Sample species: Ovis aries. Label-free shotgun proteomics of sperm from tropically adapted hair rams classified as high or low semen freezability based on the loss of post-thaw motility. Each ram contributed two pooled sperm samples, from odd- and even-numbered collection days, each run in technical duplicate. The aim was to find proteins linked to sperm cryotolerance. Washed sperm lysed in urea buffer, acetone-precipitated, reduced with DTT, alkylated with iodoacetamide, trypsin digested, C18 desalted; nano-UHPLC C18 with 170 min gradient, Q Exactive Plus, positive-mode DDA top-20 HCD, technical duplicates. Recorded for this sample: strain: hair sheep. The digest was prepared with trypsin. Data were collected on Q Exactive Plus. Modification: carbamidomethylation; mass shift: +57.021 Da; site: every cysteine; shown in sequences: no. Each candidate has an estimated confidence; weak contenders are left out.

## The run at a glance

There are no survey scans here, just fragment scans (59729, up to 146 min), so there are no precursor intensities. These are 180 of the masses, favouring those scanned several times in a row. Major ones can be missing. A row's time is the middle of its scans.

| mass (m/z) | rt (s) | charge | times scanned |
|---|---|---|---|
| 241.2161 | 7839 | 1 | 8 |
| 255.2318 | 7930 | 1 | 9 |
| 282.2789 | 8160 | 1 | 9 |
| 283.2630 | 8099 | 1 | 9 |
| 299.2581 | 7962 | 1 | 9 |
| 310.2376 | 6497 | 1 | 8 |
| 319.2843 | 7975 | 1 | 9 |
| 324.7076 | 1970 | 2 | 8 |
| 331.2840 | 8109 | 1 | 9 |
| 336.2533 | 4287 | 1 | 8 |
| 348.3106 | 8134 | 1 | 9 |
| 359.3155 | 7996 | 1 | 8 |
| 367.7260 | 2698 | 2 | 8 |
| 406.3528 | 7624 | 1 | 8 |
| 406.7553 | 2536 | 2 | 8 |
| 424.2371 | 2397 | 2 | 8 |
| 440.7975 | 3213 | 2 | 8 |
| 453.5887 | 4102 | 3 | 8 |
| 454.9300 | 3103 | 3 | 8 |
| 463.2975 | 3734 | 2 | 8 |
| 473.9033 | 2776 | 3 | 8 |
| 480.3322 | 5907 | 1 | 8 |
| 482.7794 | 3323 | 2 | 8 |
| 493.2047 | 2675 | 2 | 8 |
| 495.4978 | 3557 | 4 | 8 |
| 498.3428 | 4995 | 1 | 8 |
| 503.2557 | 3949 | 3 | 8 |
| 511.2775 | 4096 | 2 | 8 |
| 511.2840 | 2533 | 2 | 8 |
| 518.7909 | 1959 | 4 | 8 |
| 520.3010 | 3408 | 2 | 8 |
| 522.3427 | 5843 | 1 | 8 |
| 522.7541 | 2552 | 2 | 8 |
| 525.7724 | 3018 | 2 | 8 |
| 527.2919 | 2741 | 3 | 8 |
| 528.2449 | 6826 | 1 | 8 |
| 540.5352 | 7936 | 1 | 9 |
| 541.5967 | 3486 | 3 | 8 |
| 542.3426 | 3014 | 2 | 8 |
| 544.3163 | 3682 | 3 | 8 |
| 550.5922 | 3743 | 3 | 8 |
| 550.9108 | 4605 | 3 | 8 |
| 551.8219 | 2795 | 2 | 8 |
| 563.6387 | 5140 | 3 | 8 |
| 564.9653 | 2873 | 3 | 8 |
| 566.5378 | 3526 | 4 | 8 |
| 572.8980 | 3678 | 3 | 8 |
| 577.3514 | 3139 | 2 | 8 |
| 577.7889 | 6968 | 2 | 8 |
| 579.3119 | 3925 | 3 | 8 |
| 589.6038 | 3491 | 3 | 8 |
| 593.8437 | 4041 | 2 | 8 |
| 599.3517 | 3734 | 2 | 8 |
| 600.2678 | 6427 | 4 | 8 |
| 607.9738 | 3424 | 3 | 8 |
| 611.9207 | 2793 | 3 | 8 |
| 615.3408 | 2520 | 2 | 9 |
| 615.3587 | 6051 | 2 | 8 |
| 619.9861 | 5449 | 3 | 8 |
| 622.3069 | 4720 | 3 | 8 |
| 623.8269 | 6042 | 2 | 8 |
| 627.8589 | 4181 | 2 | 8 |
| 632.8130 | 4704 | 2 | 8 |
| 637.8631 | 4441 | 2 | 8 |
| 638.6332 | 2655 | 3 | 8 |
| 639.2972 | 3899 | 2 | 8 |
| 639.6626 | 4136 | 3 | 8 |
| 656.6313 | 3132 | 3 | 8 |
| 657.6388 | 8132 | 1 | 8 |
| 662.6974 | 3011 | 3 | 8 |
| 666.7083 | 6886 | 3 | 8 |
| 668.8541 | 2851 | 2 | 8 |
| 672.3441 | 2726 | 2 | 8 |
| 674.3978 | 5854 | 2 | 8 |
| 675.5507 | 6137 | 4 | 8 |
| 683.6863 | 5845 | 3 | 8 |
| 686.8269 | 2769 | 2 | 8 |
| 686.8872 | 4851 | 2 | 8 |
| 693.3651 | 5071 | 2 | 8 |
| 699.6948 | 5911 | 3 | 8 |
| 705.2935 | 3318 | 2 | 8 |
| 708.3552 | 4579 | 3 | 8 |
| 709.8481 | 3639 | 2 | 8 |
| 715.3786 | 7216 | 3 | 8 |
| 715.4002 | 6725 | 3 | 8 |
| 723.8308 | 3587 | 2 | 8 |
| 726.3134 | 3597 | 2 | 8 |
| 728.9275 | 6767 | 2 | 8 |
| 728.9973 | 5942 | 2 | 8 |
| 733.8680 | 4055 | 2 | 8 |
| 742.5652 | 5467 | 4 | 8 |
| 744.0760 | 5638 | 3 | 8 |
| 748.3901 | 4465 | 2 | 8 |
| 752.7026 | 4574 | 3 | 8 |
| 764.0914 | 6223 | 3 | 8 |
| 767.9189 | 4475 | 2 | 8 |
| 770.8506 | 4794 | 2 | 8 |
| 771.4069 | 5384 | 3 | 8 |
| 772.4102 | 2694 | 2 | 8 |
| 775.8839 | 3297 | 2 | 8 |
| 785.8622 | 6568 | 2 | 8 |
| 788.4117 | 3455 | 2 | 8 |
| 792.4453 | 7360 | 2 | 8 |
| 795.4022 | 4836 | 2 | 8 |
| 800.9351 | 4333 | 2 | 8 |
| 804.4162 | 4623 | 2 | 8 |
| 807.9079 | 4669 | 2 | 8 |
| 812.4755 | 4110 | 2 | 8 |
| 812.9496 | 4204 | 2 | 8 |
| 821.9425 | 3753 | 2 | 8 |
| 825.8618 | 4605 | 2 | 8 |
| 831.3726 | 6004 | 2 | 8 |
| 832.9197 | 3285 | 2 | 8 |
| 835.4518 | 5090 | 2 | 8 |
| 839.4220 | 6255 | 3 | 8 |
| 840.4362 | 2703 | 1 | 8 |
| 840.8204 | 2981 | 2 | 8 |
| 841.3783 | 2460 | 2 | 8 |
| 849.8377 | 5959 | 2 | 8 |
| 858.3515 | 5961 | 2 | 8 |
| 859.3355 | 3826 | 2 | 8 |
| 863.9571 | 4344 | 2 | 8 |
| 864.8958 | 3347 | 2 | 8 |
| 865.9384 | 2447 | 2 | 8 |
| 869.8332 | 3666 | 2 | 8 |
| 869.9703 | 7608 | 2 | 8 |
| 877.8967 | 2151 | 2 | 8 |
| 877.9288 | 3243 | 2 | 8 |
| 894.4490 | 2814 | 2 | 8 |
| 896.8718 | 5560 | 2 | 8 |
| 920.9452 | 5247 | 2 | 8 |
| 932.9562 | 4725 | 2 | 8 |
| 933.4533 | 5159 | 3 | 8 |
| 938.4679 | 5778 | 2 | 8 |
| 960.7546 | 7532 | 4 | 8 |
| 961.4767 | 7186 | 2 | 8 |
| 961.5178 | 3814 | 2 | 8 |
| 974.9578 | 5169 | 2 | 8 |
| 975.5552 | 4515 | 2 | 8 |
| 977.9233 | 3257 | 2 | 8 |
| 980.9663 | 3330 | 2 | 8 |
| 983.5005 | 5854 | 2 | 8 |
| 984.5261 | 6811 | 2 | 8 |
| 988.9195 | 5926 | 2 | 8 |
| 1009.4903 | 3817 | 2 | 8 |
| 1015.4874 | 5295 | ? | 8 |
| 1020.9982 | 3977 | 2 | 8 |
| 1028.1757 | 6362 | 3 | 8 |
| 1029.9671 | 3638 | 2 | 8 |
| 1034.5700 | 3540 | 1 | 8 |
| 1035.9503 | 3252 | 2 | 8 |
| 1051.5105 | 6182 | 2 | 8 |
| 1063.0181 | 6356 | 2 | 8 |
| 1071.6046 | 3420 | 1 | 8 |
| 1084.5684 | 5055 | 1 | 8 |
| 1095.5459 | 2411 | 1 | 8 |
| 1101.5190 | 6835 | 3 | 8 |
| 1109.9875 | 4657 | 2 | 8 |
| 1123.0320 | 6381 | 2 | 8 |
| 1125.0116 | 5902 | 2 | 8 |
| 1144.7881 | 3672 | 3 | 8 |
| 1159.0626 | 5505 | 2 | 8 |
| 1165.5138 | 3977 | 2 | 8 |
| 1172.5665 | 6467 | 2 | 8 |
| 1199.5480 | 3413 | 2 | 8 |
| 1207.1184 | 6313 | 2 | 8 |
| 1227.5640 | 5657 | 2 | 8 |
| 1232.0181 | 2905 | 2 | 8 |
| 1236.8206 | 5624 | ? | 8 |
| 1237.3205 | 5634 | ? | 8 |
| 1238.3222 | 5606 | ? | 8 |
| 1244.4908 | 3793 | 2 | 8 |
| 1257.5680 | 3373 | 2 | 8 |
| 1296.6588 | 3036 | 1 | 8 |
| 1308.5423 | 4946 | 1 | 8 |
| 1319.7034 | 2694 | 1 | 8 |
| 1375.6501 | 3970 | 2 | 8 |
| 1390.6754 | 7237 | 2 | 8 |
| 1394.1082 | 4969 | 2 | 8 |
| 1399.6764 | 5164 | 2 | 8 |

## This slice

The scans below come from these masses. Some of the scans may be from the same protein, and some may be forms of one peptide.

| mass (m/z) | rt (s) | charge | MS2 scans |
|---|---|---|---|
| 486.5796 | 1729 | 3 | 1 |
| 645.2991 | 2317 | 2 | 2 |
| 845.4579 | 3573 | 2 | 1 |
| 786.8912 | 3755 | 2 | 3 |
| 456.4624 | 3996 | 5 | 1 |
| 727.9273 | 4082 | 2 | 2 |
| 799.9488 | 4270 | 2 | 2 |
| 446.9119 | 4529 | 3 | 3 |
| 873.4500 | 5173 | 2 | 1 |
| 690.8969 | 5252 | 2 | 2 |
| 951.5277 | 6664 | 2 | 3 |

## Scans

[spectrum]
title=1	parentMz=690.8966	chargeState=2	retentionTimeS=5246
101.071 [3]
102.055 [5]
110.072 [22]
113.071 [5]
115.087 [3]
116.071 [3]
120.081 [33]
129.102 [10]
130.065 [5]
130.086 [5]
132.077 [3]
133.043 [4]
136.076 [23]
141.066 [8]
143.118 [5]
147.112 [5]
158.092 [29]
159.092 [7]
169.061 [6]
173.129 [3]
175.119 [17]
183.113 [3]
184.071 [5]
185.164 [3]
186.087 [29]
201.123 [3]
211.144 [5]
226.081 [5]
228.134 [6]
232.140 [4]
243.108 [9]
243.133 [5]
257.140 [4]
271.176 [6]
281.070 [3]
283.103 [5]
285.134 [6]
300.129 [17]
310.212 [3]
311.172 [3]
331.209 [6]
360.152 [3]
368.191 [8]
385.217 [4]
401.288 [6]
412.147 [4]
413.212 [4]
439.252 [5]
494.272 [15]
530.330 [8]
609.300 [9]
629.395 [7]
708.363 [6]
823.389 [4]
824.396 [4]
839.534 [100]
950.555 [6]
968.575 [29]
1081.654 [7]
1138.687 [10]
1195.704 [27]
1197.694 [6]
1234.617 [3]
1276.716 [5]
Identified fragments:
175.119: y(1)+ +R
401.288: y(3)+ +LL
530.330: y(4)+ +E
629.395: y(5)+ +V
839.534: y(7)+ +PL
968.575: y(8)+ +E
1081.654: y(9)+ +L
1138.687: y(10)+ +G
1195.704: y(11)+ +G
186.087: b(2)+ +NA
243.108: b(3)+ +G
300.129: b(4)+ +G
413.212: b(5)+ +L
271.176: y(2)-NH3+
950.555: y(8)-H2O+
169.061: b(2)-NH3+
226.081: b(3)-NH3+
283.103: b(4)-NH3+
158.092: a(2)+
385.217: a(5)+
211.144: internal-PL
228.134: internal-GGL
243.133: internal-LE
310.212: internal-PLV
439.252: internal-EPLV
102.055: imm(E)
Assignment: NAGGLEPLVELLR - secure
Protein: Armadillo repeat-containing protein 3 (JEQ12_004161, A0A836A265)

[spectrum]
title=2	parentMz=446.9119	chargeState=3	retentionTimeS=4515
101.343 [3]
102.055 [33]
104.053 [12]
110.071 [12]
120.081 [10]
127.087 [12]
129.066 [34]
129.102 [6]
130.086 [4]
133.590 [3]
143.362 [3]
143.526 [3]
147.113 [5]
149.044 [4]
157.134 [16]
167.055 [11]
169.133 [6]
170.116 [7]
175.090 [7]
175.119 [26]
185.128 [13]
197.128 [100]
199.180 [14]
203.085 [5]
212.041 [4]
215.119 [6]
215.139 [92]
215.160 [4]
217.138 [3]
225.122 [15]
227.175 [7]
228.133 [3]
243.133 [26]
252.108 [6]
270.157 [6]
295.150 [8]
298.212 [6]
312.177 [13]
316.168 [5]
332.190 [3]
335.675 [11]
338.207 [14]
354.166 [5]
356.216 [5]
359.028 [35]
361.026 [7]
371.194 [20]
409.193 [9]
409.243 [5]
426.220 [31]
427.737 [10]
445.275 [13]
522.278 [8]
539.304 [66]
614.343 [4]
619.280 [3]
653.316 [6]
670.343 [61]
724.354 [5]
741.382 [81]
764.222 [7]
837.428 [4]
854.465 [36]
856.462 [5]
Identified fragments:
175.119: y(1)+ +R
312.177: y(2)+ +H
426.220: y(3)+ +N
539.304: y(4)+ +L
270.157: y(4)++
670.343: y(5)+ +M
335.675: y(5)++
741.382: y(6)+ +A
371.194: y(6)++
854.465: y(7)+ +L
427.737: y(7)++
243.133: b(2)+ +EI
295.150: y(2)-NH3+
409.193: y(3)-NH3+
522.278: y(4)-NH3+
653.316: y(5)-NH3+
724.354: y(6)-NH3+
225.122: b(2)-H2O+
354.166: b(3)-H2O+
102.055: a(1)+
215.139: a(2)+
157.134: internal-LA-CO
175.090: internal-AM-CO
185.128: internal-LA
199.180: internal-IL-CO
203.085: internal-AM
227.175: internal-IL
228.133: internal-LN
252.108: internal-NH
298.212: internal-ILA
316.168: internal-LAM
338.207: internal-IEI-H2O
356.216: internal-IEI
104.053: imm(M)
110.071: imm(H)
Assignment: EIEILAMLNHR - secure
Protein: Testis specific serine kinase 1B (TSSK1B, A0AC11B028)

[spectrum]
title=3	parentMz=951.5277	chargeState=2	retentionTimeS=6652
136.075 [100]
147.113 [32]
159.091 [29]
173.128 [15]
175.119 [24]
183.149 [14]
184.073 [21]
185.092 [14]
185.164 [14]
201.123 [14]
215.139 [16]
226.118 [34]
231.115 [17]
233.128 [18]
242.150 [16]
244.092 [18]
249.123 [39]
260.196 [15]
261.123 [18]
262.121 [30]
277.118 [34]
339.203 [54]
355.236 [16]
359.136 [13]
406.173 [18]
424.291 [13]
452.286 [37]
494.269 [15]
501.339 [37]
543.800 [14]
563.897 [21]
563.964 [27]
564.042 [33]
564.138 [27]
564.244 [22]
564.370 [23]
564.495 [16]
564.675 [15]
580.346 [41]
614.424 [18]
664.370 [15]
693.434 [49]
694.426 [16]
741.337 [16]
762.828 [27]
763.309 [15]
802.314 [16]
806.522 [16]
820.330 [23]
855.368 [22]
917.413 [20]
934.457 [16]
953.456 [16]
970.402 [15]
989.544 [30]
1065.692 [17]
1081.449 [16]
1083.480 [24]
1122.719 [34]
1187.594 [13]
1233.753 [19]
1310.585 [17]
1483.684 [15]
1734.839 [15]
Identified fragments:
147.113: y(1)+ +K
260.196: y(2)+ +L
501.339: y(4)+ +QL
614.424: y(5)+ +I
1065.692: y(9)+
1122.719: y(10)+ +G
277.118: b(2)+ +EF
1233.753: y(11)-NH3+
406.173: b(3)-H2O+
763.309: b(6)-NH3+
820.330: b(7)-NH3+
249.123: a(2)+
339.203: internal-IPQ
355.236: internal-QLI
452.286: internal-IPQL
580.346: internal-PQLIQ
Assignment: EFFNNQGIPQLIQLLK - probable
Protein: Armadillo repeat-containing protein 3 (JEQ12_004161, A0A836A265)

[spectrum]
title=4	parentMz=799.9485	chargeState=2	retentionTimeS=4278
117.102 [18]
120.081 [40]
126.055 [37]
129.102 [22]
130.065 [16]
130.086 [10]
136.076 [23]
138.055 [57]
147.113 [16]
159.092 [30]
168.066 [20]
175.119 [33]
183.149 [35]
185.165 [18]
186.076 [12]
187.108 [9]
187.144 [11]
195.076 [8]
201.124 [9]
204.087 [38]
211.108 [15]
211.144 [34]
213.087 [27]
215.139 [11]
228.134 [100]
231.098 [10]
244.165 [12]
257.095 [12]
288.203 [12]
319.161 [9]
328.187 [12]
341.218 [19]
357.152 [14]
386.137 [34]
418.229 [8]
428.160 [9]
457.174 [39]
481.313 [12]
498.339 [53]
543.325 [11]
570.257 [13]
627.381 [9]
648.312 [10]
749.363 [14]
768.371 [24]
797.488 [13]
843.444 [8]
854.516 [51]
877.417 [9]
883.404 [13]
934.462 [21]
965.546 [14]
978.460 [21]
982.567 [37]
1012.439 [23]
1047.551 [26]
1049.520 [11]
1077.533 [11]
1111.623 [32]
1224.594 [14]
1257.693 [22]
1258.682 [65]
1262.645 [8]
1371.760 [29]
Identified fragments:
175.119: y(1)+ +R
288.203: y(2)+ +I
498.339: y(4)+ +PL
627.381: y(5)+ +E
797.488: y(7)+ +GL
854.516: y(8)+ +G
982.567: y(9)+ +Q
1258.682: y(11)+ +FE
1371.760: y(12)+ +I
228.134: b(2)+ +VQ
341.218: b(3)+ +I
481.313: y(4)-NH3+
965.546: y(9)-NH3+
211.108: b(2)-NH3+
120.081: imm(F)
Assignment: VQIFEQGGLEPLIR - secure
Protein: Armadillo repeat-containing protein 3 (JEQ12_004161, A0A836A265)
Probable second peptide in the scan: ETIPIISNAMLVGDK (2+, m/z 800.93): y(1)+ 147.113, b(2)+ 231.098, y(3)+ 319.161, y(4)+ 418.229, y(9)+ 934.462, y(10)+ 1047.551, y(12)+ 1257.693

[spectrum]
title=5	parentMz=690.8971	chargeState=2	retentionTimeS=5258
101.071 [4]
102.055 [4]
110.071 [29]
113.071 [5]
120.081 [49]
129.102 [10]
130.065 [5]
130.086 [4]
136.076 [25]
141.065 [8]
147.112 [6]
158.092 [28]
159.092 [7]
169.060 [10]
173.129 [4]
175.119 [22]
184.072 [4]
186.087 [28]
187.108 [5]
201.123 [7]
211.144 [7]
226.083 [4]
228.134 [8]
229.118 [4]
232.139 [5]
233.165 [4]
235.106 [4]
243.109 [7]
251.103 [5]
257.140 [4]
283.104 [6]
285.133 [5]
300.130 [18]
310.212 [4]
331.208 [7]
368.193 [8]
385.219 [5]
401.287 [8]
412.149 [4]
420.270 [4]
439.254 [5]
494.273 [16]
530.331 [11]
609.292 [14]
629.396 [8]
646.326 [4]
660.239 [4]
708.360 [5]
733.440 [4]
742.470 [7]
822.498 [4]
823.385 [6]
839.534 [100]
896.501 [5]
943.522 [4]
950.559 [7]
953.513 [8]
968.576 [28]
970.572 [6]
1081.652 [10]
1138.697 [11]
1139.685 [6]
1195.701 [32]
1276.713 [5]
Same precursor as scan 1 and at about the same time. Recurring here: that scan's y(1)+, y(3)+, y(4)+, y(5)+, y(7)+, y(8)+, y(9)+ and y(11)+.
Identified fragments:
175.119: y(1)+ +R
401.287: y(3)+ +LL
530.331: y(4)+ +E
629.396: y(5)+ +V
839.534: y(7)+ +PL
420.270: y(7)++
968.576: y(8)+ +E
1081.652: y(9)+ +L
1195.701: y(11)+ +GG
186.087: b(2)+ +NA
243.109: b(3)+ +G
300.130: b(4)+ +G
950.559: y(8)-H2O+
169.060: b(2)-NH3+
226.083: b(3)-NH3+
283.104: b(4)-NH3+
158.092: a(2)+
201.123: internal-VE-CO
211.144: internal-PL
228.134: internal-GGL
229.118: internal-VE
310.212: internal-PLV
439.254: internal-EPLV
102.055: imm(E)
Assignment: NAGGLEPLVELLR - secure
Protein: Armadillo repeat-containing protein 3 (JEQ12_004161, A0A836A265)

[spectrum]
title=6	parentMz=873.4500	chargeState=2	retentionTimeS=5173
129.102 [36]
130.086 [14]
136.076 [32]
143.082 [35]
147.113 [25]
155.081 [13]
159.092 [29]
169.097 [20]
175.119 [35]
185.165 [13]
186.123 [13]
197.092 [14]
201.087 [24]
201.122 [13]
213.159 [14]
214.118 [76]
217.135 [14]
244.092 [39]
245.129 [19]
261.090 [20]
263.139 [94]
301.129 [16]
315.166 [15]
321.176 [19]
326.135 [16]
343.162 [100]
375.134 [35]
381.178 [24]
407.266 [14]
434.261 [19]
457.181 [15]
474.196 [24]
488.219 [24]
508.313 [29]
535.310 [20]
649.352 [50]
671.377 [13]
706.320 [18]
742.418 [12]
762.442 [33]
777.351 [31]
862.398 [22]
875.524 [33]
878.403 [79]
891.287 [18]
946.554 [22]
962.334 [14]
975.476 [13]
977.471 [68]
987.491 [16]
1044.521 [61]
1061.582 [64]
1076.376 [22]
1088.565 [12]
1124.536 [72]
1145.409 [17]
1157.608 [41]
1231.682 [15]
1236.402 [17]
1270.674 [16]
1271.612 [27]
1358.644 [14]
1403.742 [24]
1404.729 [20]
Identified fragments:
147.113: y(1)+ +K
321.176: y(3)+ +SS
434.261: y(4)+ +L
535.310: y(5)+ +T
649.352: y(6)+ +N
762.442: y(7)+ +I
875.524: y(8)+ +L
946.554: y(9)+ +A
1061.582: y(10)+ +D
1231.682: y(12)+ +GI
1403.742: y(14)+ +GD
143.082: b(2)+ +AA
214.118: b(3)+ +A
343.162: b(4)+ +E
129.102: y(1)-H2O+
130.086: y(1)-NH3+
186.123: a(3)+
315.166: a(4)+
Assignment: AAAEGDGIDALINTLSSK - secure
Protein: Armadillo repeat-containing protein 3 (JEQ12_004161, A0A836A265)
Probable second peptide in the scan: VNEMIIGGGMAYTFLK (2+, m/z 872.44): y(3)+ 407.266, y(4)+ 508.313, y(5)+ 671.377, y(6)+ 742.418, y(9)+ 987.491, y(10)+ 1044.521, y(11)+ 1157.608

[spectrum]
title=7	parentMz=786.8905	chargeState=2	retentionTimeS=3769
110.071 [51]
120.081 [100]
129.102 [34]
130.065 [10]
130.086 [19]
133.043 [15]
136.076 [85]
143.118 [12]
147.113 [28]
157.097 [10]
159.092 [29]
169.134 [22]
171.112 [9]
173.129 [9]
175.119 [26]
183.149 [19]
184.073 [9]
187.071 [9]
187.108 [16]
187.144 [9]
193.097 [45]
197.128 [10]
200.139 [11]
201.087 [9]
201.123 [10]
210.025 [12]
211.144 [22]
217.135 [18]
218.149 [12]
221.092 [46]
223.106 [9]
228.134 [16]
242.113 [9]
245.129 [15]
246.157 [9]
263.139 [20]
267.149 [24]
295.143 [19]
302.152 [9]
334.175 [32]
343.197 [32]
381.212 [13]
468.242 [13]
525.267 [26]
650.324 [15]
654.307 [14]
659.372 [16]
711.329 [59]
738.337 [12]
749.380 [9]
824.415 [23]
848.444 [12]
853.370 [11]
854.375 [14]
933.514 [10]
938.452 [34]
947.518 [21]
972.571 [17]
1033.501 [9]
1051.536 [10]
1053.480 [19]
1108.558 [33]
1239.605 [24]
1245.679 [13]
Identified fragments:
147.113: y(1)+ +K
218.149: y(2)+ +A
381.212: y(3)+ +Y
468.242: y(4)+ +S
525.267: y(5)+ +G
654.307: y(6)+ +E
711.329: y(7)+ +G
824.415: y(8)+ +L
938.452: y(9)+ +N
1051.536: y(10)+ +I
1108.558: y(11)+ +G
1239.605: y(12)+ +M
221.092: b(2)+ +GY
334.175: b(3)+ +I
129.102: y(1)-H2O+
130.086: y(1)-NH3+
200.139: y(2)-H2O+
201.123: y(2)-NH3+
193.097: a(2)+
143.118: internal-GI-CO
171.112: internal-GI
187.071: internal-GE
217.135: internal-IM-CO
228.134: internal-IN
245.129: internal-IM
302.152: internal-IMG
136.076: imm(Y)
Assignment: GYIMGINLGEGSYAK - secure
Protein: Testis specific serine kinase 1B (TSSK1B, A0AC11B028)

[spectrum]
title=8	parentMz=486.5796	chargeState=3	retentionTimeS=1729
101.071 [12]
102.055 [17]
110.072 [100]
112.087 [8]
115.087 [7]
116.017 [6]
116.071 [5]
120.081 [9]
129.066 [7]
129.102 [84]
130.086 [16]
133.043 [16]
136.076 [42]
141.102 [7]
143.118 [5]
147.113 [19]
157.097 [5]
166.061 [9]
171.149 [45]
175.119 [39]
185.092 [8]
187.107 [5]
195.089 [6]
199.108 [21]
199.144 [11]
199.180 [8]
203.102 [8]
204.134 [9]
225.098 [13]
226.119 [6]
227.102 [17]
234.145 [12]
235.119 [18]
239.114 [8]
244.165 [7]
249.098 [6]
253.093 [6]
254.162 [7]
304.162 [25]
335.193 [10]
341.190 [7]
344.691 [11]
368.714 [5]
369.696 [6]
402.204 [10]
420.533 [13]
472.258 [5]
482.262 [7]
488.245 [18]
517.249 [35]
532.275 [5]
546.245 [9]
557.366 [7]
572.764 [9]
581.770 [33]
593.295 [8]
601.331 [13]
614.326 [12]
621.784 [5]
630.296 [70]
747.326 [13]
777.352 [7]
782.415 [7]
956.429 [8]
Identified fragments:
175.119: y(1)+ +R
304.162: y(2)+ +E
532.275: y(4)+ +VE
344.691: y(5)++ +R
402.204: y(6)++ +D
517.249: y(8)++ +TE
581.770: y(9)++ +E
630.296: y(10)++ +P
420.533: y(10)+++
199.144: b(2)+ +VV
572.764: y(9)-H2O++
621.784: y(10)-NH3++
171.149: a(2)+
102.055: imm(E)
112.087: imm(R-NH3)
Assignment: VVPETEDRVEER - secure
Protein: Testis specific serine kinase 1B (TSSK1B, A0AC11B028)

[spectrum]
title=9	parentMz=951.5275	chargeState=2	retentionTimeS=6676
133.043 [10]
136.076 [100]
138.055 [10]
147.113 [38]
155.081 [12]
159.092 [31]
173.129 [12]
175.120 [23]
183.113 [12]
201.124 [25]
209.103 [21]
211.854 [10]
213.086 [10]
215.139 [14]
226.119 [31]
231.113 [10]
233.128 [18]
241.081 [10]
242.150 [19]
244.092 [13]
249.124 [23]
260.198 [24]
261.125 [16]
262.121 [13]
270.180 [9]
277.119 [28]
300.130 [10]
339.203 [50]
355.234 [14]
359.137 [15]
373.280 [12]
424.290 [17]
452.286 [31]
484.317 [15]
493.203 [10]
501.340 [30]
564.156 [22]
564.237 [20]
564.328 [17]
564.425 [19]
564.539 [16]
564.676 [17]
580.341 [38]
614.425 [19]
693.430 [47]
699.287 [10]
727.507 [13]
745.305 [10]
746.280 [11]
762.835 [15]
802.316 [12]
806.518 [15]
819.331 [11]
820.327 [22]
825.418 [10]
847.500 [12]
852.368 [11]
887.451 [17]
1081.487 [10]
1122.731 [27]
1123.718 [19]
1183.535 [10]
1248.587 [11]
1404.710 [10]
Same precursor as scan 3 and at about the same time. The peaks in common include scan 3's b(2)+, y(1)+, y(2)+, y(4)+, y(5)+ and y(10)+.
Identified fragments:
147.113: y(1)+ +K
260.198: y(2)+ +L
373.280: y(3)+ +L
501.340: y(4)+ +Q
614.425: y(5)+ +I
727.507: y(6)+ +L
1122.731: y(10)+
277.119: b(2)+ +EF
484.317: y(4)-NH3+
820.327: b(7)-NH3+
249.124: a(2)+
300.130: internal-NQG
339.203: internal-IPQ
355.234: internal-QLI
452.286: internal-IPQL
693.430: internal-PQLIQL
Assignment: EFFNNQGIPQLIQLLK - secure
Protein: Armadillo repeat-containing protein 3 (JEQ12_004161, A0A836A265)

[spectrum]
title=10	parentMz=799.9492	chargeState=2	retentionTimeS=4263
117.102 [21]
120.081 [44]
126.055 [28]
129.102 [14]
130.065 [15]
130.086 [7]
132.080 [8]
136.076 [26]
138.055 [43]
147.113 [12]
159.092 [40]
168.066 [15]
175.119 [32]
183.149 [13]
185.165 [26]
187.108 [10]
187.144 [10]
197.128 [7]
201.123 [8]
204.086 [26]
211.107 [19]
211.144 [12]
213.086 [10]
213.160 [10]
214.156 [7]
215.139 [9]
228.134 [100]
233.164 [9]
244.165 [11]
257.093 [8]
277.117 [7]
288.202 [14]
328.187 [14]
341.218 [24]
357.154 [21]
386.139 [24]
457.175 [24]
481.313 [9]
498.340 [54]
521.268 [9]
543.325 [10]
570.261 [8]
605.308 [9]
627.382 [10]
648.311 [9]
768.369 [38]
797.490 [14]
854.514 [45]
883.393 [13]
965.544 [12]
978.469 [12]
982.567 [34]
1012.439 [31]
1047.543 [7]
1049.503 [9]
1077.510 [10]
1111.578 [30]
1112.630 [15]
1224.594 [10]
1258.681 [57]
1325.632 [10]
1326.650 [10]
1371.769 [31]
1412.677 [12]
The same precursor as scan 4 and at about the same time. The peaks in common include scan 4's y(2)+, y(4)+, y(5)+, y(7)+, y(8)+, y(9)+, y(11)+ and y(12)+.
Identified fragments:
175.119: y(1)+ +R
288.202: y(2)+ +I
498.340: y(4)+ +PL
627.382: y(5)+ +E
797.490: y(7)+ +GL
854.514: y(8)+ +G
982.567: y(9)+ +Q
1258.681: y(11)+ +FE
1371.769: y(12)+ +I
228.134: b(2)+ +VQ
341.218: b(3)+ +I
481.313: y(4)-NH3+
965.544: y(9)-NH3+
211.107: b(2)-NH3+
183.149: internal-PL-CO
211.144: internal-PL
277.117: internal-FE
120.081: imm(F)
Assignment: VQIFEQGGLEPLIR - secure
Protein: Armadillo repeat-containing protein 3 (JEQ12_004161, A0A836A265)
Probable second peptide in the scan: WSTLVEDYGMELR (2+, m/z 799.88): y(5)+ 605.308, y(6)+ 768.369, y(7)+ 883.393, y(8)+ 1012.439, y(10)+ 1224.594, y(12)+ 1412.677

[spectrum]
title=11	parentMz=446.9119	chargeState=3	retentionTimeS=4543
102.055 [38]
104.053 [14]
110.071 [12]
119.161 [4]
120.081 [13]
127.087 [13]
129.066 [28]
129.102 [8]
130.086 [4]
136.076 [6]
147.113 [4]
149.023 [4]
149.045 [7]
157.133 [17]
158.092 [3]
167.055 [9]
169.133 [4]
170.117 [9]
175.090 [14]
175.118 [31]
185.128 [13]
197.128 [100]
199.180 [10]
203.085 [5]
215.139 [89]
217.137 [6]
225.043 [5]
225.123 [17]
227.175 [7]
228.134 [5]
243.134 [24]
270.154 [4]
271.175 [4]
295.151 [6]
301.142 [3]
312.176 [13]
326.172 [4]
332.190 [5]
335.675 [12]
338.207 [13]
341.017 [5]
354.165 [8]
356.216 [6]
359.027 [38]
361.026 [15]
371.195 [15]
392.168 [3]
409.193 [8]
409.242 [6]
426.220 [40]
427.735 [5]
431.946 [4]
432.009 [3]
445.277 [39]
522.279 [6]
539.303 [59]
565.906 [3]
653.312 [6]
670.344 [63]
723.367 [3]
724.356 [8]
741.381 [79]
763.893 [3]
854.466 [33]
Same precursor as scan 2 and at about the same time. Shared peaks include scan 2's y(4)+, y(4)++, y(5)+, y(5)++, y(6)+, y(6)++, y(7)+ and y(7)++.
Identified fragments:
175.118: y(1)+ +R
312.176: y(2)+ +H
426.220: y(3)+ +N
539.303: y(4)+ +L
270.154: y(4)++
670.344: y(5)+ +M
335.675: y(5)++
741.381: y(6)+ +A
371.195: y(6)++
854.466: y(7)+ +L
427.735: y(7)++
243.134: b(2)+ +EI
158.092: y(1)-NH3+
295.151: y(2)-NH3+
409.193: y(3)-NH3+
522.279: y(4)-NH3+
653.312: y(5)-NH3+
724.356: y(6)-NH3+
225.123: b(2)-H2O+
354.165: b(3)-H2O+
102.055: a(1)+
215.139: a(2)+
157.133: internal-LA-CO
175.090: internal-AM-CO
185.128: internal-LA
199.180: internal-IL-CO
203.085: internal-AM
227.175: internal-IL
228.134: internal-LN
338.207: internal-IEI-H2O
356.216: internal-IEI
104.053: imm(M)
110.071: imm(H)
Assignment: EIEILAMLNHR - secure
Protein: Testis specific serine kinase 1B (TSSK1B, A0AC11B028)

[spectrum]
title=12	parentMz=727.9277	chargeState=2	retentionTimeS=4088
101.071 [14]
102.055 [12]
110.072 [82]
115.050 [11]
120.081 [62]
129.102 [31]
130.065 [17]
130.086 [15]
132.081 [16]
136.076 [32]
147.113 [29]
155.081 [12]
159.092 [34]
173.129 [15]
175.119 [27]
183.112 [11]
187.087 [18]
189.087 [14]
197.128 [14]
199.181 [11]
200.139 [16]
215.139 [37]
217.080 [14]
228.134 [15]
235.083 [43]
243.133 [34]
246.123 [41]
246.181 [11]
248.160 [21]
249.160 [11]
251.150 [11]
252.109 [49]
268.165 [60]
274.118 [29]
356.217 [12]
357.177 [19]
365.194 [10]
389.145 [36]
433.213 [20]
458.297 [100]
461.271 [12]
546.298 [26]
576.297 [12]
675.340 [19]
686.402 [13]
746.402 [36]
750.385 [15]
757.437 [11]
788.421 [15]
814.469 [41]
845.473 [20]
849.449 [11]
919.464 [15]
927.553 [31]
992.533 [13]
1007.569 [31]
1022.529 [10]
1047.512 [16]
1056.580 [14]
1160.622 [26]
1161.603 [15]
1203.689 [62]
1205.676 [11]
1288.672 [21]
Identified fragments:
147.113: y(1)+ +K
248.160: y(2)+ +T
458.297: y(4)+ +PL
686.402: y(6)+ +VE
757.437: y(7)+ +A
814.469: y(8)+ +G
927.553: y(9)+ +L
1056.580: y(10)+ +E
129.102: y(1)-H2O+
130.086: y(1)-NH3+
155.081: b(2)-H2O+
268.165: b(3)-H2O+
228.134: internal-GAV
356.217: internal-LLE
357.177: internal-GAVE
102.055: imm(E)
Assignment: ATLLELGAVEPLTK - secure
Protein: Armadillo repeat-containing protein 3 (JEQ12_004161, A0A836A265)
Probable second peptide in the scan: SWDAFVGLDNTVK (2+, m/z 726.36): y(2)+ 246.181, b(2)+ 274.118, b(3)+ 389.145, y(4)+ 461.271, y(5)+ 576.297, y(7)+ 746.402, y(8)+ 845.473

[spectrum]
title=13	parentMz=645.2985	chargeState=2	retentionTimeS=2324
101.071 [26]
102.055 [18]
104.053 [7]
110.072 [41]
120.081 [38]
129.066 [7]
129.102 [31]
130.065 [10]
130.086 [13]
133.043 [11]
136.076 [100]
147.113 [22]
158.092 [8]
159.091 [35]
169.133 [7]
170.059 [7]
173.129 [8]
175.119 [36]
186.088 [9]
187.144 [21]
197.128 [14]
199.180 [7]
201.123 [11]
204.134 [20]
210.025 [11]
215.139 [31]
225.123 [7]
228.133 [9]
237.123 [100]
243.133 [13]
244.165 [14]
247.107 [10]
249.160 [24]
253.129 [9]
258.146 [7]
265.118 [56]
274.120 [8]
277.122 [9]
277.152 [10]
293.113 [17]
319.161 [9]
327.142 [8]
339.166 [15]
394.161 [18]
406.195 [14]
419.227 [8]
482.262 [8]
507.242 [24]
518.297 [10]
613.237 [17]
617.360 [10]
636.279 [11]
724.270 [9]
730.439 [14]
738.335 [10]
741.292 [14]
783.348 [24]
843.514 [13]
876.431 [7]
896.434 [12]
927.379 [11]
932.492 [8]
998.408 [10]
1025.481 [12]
Identified fragments:
147.113: y(1)+ +K
204.134: y(2)+ +G
319.161: y(3)+ +D
406.195: y(4)+ +S
636.279: y(6)+ +ET
896.434: y(8)+ +IF
1025.481: y(9)+ +E
265.118: b(2)+ +TY
394.161: b(3)+ +E
507.242: b(4)+ +I
783.348: b(6)+ +FE
129.102: y(1)-H2O+
130.086: y(1)-NH3+
247.107: b(2)-H2O+
237.123: a(2)+
215.139: internal-EI-CO
225.123: internal-EI-H2O
243.133: internal-EI
293.113: internal-YE
102.055: imm(E)
120.081: imm(F)
136.076: imm(Y)
Assignment: TYEIFETSDGK - secure
Protein: Testis specific serine kinase 1B (TSSK1B, A0AC11B028)

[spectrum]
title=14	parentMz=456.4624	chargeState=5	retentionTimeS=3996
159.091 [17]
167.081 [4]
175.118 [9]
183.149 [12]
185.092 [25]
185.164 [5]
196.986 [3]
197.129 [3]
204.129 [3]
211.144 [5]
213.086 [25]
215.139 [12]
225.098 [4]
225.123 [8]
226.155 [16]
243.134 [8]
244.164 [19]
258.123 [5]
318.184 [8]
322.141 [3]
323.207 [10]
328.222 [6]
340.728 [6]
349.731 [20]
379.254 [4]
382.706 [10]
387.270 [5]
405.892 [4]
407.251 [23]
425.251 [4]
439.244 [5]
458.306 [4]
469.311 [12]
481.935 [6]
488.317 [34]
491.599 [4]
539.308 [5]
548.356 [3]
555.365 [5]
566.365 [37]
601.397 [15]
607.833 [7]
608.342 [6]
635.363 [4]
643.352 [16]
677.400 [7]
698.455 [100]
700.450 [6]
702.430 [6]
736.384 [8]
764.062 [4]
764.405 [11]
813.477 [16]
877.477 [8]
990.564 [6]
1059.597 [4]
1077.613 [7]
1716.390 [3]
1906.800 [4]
Identified fragments:
244.164: y(2)+ +PK
469.311: y(4)+ +PK
566.365: y(5)+ +P
407.251: b(3)+ +RLH
204.129: b(3)++
635.363: b(5)+ +ID
318.184: b(5)++
764.405: b(6)+ +E
382.706: b(6)++
877.477: b(7)+ +I
439.244: b(7)++
990.564: b(8)+ +L
1077.613: b(9)+ +S
539.308: b(9)++
607.833: b(10)++ +H
643.352: b(11)++ +A
736.384: b(12)++ +W
226.155: y(2)-H2O+
677.400: y(6)-NH3+
1059.597: b(9)-H2O+
379.254: a(3)+
323.207: internal-PPK
159.091: imm(W)
Assignment: RLHIDEILSHAWLQPPKPK - secure
Protein: Testis specific serine kinase 1B (TSSK1B, A0AC11B028)

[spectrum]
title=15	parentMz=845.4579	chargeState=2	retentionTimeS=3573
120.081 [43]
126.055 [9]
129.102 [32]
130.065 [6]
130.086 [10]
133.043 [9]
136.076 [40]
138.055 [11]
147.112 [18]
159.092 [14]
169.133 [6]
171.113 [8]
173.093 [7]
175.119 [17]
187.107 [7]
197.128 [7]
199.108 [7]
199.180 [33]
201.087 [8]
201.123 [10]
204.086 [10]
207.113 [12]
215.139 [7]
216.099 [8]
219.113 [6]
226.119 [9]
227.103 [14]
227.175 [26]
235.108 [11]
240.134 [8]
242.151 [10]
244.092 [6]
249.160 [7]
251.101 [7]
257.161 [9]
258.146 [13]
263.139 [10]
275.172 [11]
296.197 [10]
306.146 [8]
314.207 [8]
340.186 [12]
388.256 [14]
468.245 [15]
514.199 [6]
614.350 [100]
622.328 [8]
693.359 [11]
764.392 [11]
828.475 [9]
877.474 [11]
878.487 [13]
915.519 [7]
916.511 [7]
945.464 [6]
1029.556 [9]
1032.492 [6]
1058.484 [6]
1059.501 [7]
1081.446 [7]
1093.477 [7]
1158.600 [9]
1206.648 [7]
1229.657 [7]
Identified fragments:
147.112: y(1)+ +K
275.172: y(2)+ +Q
388.256: y(3)+ +I
614.350: y(5)+ +PE
828.475: y(7)+ +TI
915.519: y(8)+ +S
1029.556: y(9)+ +N
1158.600: y(10)+ +E
227.175: b(2)+ +LL
314.207: b(3)+ +S
129.102: y(1)-H2O+
130.086: y(1)-NH3+
257.161: y(2)-H2O+
258.146: y(2)-NH3+
296.197: b(3)-H2O+
945.464: b(9)-H2O+
199.180: a(2)+
173.093: internal-AE-CO
197.128: internal-TI-H2O
199.108: internal-PE-CO
201.087: internal-AE
201.123: internal-LS
207.113: internal-SF-CO
215.139: internal-TI
216.099: internal-EN-CO
219.113: internal-FA
227.103: internal-PE
235.108: internal-SF
242.151: internal-IQ
244.092: internal-EN
306.146: internal-SFA
340.186: internal-IPE
468.245: internal-PEIQ
120.081: imm(F)
Assignment: LLSFAENSTIPEIQK - secure
Protein: Armadillo repeat-containing protein 3 (JEQ12_004161, A0A836A265)

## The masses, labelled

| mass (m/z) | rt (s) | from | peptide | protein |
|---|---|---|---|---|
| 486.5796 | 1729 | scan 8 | VVPETEDRVEER | TSSK1B |
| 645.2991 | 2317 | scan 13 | TYEIFETSDGK | TSSK1B |
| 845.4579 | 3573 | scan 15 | LLSFAENSTIPEIQK | Armadillo repeat-containing protein 3 (A0A836A265) |
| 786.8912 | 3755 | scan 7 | GYIMGINLGEGSYAK | TSSK1B |
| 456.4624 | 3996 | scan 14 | RLHIDEILSHAWLQPPKPK | TSSK1B |
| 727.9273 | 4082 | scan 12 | ATLLELGAVEPLTK | Armadillo repeat-containing protein 3 (A0A836A265) |
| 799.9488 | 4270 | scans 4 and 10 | VQIFEQGGLEPLIR | Armadillo repeat-containing protein 3 (A0A836A265) |
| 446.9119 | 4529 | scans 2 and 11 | EIEILAMLNHR | TSSK1B |
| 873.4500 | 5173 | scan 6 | AAAEGDGIDALINTLSSK | Armadillo repeat-containing protein 3 (A0A836A265) |
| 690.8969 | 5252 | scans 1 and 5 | NAGGLEPLVELLR | Armadillo repeat-containing protein 3 (A0A836A265) |
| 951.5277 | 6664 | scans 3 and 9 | EFFNNQGIPQLIQLLK | Armadillo repeat-containing protein 3 (A0A836A265) |

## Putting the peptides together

- Scans 1, 3, 4, 5, 6, 9, 10, 12 and 15: 6 peptides of Armadillo repeat-containing protein 3 (JEQ12_004161, A0A836A265). These scans cover residues 165-178, 248-261, 383-397, 455-470, 497-514 and 582-594 of its 989 residues.
- Scans 2, 7, 8, 11, 13 and 14: 5 peptides of Testis specific serine kinase 1B (TSSK1B, A0AC11B028). These scans cover residues 11-25, 60-70, 75-85, 260-278 and 321-332 of its 357 residues.